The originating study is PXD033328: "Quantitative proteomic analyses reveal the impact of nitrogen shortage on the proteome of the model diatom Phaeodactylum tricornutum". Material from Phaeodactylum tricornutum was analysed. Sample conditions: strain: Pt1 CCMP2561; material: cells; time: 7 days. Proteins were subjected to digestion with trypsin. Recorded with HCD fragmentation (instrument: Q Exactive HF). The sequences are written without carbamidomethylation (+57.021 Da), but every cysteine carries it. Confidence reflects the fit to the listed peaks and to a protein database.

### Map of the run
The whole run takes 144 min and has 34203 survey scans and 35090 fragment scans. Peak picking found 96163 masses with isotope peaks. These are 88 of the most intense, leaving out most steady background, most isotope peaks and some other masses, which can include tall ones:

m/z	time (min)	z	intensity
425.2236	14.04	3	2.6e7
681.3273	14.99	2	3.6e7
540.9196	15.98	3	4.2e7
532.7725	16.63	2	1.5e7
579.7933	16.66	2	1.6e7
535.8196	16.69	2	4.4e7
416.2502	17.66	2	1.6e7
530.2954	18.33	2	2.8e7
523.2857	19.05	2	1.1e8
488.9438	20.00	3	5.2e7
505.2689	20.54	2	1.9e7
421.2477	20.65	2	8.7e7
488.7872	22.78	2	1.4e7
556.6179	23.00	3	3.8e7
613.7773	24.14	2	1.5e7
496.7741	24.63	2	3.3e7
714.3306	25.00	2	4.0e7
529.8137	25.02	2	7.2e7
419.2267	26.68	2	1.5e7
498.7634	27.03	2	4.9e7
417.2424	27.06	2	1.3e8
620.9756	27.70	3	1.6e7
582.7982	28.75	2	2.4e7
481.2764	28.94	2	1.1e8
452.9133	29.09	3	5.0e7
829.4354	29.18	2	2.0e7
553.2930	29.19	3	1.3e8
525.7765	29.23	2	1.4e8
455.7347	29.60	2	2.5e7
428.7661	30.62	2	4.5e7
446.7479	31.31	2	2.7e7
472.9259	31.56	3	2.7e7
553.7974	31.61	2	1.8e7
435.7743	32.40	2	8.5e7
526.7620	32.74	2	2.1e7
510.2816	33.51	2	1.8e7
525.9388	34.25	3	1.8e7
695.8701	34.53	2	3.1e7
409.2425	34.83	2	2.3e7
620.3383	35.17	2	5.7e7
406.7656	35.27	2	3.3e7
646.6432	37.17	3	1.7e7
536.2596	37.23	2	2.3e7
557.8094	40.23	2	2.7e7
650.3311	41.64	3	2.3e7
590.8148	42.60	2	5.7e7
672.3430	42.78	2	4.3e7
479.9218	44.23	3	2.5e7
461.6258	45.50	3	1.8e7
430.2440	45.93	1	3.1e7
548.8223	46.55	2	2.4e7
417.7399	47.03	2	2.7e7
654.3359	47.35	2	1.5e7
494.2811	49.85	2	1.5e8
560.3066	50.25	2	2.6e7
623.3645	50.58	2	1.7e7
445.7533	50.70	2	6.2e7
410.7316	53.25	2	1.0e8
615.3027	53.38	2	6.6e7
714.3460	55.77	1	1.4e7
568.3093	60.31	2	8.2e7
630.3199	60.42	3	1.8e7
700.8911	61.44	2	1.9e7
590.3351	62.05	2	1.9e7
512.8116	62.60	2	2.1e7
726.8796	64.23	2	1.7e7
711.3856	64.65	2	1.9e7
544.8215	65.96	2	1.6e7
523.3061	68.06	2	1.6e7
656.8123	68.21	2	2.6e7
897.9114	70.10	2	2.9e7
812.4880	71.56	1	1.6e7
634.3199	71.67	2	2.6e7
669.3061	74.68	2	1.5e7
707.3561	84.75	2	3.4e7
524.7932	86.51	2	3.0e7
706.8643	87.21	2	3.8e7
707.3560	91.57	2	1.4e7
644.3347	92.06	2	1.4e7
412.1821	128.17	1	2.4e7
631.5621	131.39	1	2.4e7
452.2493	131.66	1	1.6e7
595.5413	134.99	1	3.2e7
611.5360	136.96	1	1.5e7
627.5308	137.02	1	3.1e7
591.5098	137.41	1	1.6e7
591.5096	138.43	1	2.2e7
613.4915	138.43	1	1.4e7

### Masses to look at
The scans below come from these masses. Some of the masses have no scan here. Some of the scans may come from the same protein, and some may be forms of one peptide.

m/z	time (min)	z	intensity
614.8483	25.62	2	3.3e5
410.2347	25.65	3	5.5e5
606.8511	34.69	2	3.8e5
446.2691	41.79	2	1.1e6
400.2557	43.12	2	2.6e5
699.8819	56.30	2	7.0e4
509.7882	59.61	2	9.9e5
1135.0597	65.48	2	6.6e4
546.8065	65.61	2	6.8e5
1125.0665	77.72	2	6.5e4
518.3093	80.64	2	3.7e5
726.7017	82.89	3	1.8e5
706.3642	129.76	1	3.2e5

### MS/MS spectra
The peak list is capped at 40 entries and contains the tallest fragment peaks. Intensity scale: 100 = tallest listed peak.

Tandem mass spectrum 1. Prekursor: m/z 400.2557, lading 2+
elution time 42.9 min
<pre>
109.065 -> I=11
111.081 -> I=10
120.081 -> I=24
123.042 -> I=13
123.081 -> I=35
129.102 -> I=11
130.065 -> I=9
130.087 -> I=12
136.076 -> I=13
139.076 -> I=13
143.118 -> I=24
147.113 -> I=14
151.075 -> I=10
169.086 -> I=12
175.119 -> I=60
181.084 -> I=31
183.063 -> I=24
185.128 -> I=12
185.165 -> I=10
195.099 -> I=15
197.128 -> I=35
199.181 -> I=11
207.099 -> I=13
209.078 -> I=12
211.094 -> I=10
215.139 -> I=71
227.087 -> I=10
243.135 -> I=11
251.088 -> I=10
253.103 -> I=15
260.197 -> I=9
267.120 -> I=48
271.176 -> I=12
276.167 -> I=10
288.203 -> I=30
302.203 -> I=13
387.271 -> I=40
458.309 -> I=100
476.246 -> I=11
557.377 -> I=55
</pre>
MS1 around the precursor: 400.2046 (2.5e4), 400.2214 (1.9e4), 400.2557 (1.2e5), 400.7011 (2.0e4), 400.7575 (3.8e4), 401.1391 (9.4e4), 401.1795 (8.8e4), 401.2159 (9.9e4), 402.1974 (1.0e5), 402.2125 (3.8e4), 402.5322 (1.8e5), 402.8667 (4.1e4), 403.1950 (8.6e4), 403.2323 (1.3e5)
Fragment annotation: 175.12 [y1 +R], 288.20 [y2 +L], 387.27 [y3 +V], 458.31 [y4 +A], 557.38 [y5 +V], 243.14 [b2 +EL], 271.18 [y2-NH3], 215.14 [a2]
Possible peptides: {"ELVAVLR": 0.95}
Source protein: Aminotransferase class I/classII large domain-containing protein (PHATRDRAFT_bd870, B7S3W8)

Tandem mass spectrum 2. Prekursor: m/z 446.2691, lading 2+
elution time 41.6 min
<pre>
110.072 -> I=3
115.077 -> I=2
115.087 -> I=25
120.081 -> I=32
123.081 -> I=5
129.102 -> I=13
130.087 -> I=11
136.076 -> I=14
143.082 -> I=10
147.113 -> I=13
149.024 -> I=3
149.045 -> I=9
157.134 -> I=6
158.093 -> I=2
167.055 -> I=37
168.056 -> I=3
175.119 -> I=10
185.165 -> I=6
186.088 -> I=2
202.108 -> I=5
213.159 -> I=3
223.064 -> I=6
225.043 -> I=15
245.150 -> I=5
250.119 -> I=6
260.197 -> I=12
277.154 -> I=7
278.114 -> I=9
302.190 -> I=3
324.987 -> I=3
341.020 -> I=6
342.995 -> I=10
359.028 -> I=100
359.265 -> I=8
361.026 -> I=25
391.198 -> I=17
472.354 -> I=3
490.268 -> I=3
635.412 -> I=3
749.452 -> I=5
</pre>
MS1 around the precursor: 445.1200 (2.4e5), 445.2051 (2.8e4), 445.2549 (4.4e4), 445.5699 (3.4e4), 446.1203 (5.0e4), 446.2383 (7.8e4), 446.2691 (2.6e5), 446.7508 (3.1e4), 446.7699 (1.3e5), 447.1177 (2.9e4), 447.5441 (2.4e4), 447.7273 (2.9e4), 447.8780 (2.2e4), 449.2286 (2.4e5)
Fragment annotation: 147.11 [y1 +K], 260.20 [y2 +L], 359.27 [y3 +V], 472.35 [y4 +L], 635.41 [y5 +Y], 749.45 [y6 +N], 143.08 [b2 +AA], 129.10 [y1-H2O], 130.09 [y1-NH3], 115.09 [a2], 391.20 [internal NYL], 490.27 [internal NYLV], 136.08 [Y immonium]
Possible peptides: {"AANYLVLK": 0.99}
Source protein: Uncharacterized protein (PHATRDRAFT_43044, B7FQF6)

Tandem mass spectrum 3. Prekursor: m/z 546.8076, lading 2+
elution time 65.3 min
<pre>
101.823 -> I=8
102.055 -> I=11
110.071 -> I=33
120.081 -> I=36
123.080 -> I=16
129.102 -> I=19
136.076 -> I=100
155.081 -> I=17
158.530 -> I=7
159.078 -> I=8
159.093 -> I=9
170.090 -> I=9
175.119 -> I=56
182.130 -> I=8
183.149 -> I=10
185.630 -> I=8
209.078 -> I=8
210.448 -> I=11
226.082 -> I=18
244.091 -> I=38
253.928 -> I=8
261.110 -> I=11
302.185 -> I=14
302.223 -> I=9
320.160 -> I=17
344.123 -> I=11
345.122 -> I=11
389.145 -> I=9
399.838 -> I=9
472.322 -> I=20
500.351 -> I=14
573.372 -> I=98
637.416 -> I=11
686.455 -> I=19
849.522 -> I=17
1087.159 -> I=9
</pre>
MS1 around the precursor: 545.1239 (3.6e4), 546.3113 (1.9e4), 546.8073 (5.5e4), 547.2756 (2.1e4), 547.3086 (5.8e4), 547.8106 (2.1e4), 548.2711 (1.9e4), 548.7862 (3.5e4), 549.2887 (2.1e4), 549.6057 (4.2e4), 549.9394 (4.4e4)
Fragment annotation: 175.12 [y1 +R], 472.32 [y4 +ILA], 573.37 [y5 +T], 686.46 [y6 +I], 849.52 [y7 +Y], 244.09 [b2 +EN], 226.08 [b2-H2O], 389.15 [b3-H2O], 102.06 [a1], 136.08 [Y immonium]
Possible peptides: {"ENYITILAR": 0.99}
Source protein: Uncharacterized protein (PHATRDRAFT_43044, B7FQF6)

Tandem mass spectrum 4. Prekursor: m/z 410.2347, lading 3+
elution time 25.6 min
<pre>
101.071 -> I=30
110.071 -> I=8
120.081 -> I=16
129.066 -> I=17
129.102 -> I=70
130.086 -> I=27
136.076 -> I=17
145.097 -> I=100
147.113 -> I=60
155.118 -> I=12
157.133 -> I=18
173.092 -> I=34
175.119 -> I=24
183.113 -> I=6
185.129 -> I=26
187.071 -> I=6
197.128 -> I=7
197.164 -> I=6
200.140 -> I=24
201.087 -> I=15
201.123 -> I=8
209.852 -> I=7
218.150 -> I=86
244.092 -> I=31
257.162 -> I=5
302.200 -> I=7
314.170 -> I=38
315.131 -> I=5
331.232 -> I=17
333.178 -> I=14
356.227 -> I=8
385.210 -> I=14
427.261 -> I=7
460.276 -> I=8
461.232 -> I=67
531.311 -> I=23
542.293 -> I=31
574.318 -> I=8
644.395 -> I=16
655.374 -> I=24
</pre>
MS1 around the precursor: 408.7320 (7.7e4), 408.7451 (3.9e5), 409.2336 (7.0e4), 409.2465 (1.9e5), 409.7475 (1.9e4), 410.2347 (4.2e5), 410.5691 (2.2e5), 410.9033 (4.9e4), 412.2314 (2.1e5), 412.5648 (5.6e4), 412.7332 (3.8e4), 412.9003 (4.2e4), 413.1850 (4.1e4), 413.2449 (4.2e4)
Fragment annotation: 147.11 [y1 +K], 218.15 [y2 +A], 333.18 [y3 +D], 461.23 [y5 +GA], 574.32 [y6 +I], 257.16 [b2 +KQ], 356.23 [b3 +V], 427.26 [b4 +A], 542.29 [b5 +D], 655.37 [b6 +L], 129.10 [y1-H2O], 130.09 [y1-NH3], 200.14 [y2-H2O], 201.12 [y2-NH3], 120.08 [b2-H2O 2+], 244.09 [internal GAD], 315.13 [internal GADA], 101.07 [Q immonium]
Possible peptides: {"KQVADLIGADAK": 0.99}
Source protein: cysteine desulfurase (PTTT1_LOCUS46423, A0A8J9X822)

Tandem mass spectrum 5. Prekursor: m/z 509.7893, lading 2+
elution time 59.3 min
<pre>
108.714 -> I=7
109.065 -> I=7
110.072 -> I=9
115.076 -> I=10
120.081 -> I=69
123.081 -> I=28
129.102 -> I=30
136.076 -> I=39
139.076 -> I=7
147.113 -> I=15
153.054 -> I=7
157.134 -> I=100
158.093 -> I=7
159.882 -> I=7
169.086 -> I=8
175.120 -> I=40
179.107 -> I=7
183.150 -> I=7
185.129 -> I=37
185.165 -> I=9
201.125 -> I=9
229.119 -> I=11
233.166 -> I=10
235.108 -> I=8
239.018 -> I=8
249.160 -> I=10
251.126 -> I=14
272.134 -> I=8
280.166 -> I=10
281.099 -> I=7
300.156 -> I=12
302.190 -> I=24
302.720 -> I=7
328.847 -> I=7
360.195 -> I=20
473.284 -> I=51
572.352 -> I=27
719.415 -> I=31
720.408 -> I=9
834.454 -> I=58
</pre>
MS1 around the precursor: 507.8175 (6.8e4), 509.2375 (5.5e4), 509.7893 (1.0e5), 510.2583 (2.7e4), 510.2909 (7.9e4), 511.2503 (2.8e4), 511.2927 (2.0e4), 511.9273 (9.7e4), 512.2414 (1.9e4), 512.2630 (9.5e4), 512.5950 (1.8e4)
Fragment annotation: 175.12 [y1 +R], 360.20 [y3 +AN], 473.28 [y4 +L], 572.35 [y5 +V], 719.42 [y6 +F], 834.45 [y7 +D], 185.13 [b2 +AI], 300.16 [b3 +D], 158.09 [y1-NH3], 272.13 [y2-NH3], 157.13 [a2], 201.13 [internal ID-CO], 229.12 [internal ID], 120.08 [F immonium]
Possible peptides: {"AIDFVLANR": 0.99}
Source protein: Uncharacterized protein (PHATRDRAFT_43044, B7FQF6)

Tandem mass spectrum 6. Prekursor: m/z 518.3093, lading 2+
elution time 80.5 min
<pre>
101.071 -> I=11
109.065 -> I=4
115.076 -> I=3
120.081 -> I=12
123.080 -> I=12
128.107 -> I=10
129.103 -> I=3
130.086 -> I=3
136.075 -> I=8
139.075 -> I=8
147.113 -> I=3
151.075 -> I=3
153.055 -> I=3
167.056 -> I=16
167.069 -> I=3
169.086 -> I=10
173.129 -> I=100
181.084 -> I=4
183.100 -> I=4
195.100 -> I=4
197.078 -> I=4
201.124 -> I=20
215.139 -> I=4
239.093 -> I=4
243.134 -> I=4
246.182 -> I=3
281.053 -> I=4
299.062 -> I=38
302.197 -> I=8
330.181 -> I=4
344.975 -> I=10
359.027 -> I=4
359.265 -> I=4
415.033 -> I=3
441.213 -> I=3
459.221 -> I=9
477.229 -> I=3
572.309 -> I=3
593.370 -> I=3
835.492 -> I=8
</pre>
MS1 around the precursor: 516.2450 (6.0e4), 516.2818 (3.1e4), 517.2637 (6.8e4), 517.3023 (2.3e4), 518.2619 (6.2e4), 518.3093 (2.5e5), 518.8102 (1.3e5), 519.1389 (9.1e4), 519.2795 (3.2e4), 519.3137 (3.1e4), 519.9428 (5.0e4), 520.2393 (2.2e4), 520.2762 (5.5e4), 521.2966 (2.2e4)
Fragment annotation: 147.11 [y1 +K], 246.18 [y2 +V], 359.27 [y3 +L], 593.37 [y5 +FS], 835.49 [y7 +EI], 201.12 [b2 +TV], 129.10 [y1-H2O], 130.09 [y1-NH3], 215.14 [y4-NH3 2+], 572.31 [b5-H2O], 173.13 [a2], 243.13 [internal EI], 120.08 [F immonium]
Possible peptides: {"TVEIFSLVK": 0.99}
Source protein: Aminotransferase class I/classII large domain-containing protein (PHATRDRAFT_bd870, B7S3W8)

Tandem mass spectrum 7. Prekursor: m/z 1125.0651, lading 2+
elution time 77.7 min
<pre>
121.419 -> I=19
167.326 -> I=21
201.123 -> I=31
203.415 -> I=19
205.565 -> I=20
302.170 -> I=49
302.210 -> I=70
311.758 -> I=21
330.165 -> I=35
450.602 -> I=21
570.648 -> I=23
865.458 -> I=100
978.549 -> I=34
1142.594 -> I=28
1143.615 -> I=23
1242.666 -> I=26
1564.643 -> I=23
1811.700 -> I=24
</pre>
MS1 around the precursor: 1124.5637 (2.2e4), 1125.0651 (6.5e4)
Fragment annotation: 865.46 [y8], 978.55 [y9 +L], 1242.67 [y11 +TY], 201.12 [b2 +SL], 330.17 [b3 +E], 302.17 [a3]
Possible peptides: {"SLELEGYDVTYLPVQHATGR at M+1": 0.90}
Source protein: cysteine desulfurase (PTTT1_LOCUS46423, A0A8J9X822)

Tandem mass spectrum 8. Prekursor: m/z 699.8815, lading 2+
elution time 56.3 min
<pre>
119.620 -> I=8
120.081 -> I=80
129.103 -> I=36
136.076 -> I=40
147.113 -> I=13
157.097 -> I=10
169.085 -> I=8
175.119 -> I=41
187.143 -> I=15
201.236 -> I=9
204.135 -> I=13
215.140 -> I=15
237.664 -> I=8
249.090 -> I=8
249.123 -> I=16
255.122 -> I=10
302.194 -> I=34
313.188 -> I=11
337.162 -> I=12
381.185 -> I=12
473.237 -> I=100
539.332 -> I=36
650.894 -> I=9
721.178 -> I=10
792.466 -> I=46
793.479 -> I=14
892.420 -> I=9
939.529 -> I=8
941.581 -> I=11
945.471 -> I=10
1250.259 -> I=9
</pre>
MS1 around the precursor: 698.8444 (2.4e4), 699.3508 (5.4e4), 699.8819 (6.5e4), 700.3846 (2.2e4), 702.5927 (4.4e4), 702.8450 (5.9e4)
Fragment annotation: 175.12 [y1 +R], 539.33 [y5], 792.47 [y8 +PGV], 939.53 [y9 +F], 313.19 [b3 +LAQ], 120.08 [F immonium]
Possible peptides: {"LAQM(ox)FPGVPPAVR": 0.90}
Source protein: Uncharacterized protein (PHATRDRAFT_43044, B7FQF6)

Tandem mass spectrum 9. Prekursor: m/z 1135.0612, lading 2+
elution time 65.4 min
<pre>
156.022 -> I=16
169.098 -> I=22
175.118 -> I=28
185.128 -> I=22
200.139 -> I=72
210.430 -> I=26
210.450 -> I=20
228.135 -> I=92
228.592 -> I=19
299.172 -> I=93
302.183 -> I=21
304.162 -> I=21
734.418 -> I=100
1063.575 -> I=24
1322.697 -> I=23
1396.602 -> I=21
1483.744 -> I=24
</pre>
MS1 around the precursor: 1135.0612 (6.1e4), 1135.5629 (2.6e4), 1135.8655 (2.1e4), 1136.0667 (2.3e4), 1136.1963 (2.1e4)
Fragment annotation: 175.12 [y1 +R], 734.42 [y6], 1063.58 [y9 +SLE], 1322.70 [y12 +TSA], 228.14 [b2 +NI], 299.17 [b3 +A], 200.14 [a2], 185.13 [internal IA]
Possible peptides: {"NIAVSSGSACTSASLEPSYVLR": 0.90}
Source protein: cysteine desulfurase (PTTT1_LOCUS46423, A0A8J9X822)

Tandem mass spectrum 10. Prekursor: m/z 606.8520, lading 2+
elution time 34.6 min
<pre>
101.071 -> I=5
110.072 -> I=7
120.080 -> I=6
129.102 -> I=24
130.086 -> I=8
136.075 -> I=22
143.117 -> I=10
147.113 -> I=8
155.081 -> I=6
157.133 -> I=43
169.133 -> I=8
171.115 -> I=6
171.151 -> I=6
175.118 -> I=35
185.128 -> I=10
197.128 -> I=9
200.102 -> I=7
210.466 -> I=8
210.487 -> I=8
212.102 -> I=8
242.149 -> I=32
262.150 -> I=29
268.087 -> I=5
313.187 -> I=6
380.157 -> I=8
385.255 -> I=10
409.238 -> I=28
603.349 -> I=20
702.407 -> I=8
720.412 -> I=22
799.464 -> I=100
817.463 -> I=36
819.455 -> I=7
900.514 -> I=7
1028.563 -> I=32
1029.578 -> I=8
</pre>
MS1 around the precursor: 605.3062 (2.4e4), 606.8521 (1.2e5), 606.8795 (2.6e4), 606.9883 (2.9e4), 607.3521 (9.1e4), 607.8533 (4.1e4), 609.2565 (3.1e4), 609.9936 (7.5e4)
Fragment annotation: 175.12 [y1 +R], 262.15 [y2 +S], 603.35 [y5 +IVE], 702.41 [y6 +V], 799.46 [y7 +P], 900.51 [y8 +T], 1028.56 [y10 +GA], 185.13 [b2 +LA], 242.15 [b3 +G], 313.19 [b4 +A], 157.13 [a2], 169.13 [internal PV-CO], 197.13 [internal PV], 200.10 [internal AGA]
Possible peptides: {"LAGATPVIVESR": 0.99}
Source protein: Aminotransferase class I/classII large domain-containing protein (PHATRDRAFT_bd870, B7S3W8)

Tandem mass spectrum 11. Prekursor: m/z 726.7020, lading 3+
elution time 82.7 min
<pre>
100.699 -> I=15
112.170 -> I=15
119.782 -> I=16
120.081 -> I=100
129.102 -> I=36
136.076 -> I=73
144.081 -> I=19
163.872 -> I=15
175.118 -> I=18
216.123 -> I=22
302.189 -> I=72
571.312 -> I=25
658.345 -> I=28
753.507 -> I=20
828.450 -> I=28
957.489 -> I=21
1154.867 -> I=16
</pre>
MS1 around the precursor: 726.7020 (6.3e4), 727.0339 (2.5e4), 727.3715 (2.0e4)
Fragment annotation: 175.12 [y1 +R], 571.31 [y5], 658.35 [y6 +S], 828.45 [y8 +GI], 957.49 [y9 +E], 120.08 [F immonium]
Possible peptides: {"KFIVEEFCPAEGISPEGLR": 0.90}
Source protein: Uncharacterized protein (PHATRDRAFT_43044, B7FQF6)

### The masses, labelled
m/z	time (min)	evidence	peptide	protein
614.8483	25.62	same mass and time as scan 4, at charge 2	KQVADLIGADAK	cysteine desulfurase (A0A8J9X822)
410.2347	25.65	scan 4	KQVADLIGADAK	cysteine desulfurase (A0A8J9X822)
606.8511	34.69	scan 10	LAGATPVIVESR	Aminotransferase class I/classII large domain-containing protein (B7S3W8)
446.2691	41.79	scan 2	AANYLVLK	Uncharacterized protein (B7FQF6)
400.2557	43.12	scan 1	ELVAVLR	Aminotransferase class I/classII large domain-containing protein (B7S3W8)
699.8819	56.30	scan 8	LAQM(ox)FPGVPPAVR	Uncharacterized protein (B7FQF6)
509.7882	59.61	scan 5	AIDFVLANR	Uncharacterized protein (B7FQF6)
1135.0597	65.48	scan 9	NIAVSSGSACTSASLEPSYVLR	cysteine desulfurase (A0A8J9X822)
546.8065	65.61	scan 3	ENYITILAR	Uncharacterized protein (B7FQF6)
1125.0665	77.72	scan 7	SLELEGYDVTYLPVQHATGR at M+1	cysteine desulfurase (A0A8J9X822)
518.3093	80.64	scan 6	TVEIFSLVK	Aminotransferase class I/classII large domain-containing protein (B7S3W8)
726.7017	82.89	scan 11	KFIVEEFCPAEGISPEGLR	Uncharacterized protein (B7FQF6)
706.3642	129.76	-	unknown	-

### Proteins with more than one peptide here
- Scans 1, 6 and 10: 3 peptides of Aminotransferase class I/classII large domain-containing protein (PHATRDRAFT_bd870, B7S3W8). These scans cover residues 79-87, 198-209 and 255-261 of its 457 residues.
- Scans 2, 3, 5, 8 and 11: 5 peptides of Uncharacterized protein (PHATRDRAFT_43044, B7FQF6). These scans cover residues 161-173, 217-225, 305-312, 336-344 and 408-426 of its 588 residues.
- Scans 4, 7 and 9: 3 peptides of cysteine desulfurase (PTTT1_LOCUS46423, A0A8J9X822). These scans cover residues 46-57, 103-122 and 311-332 of its 400 residues.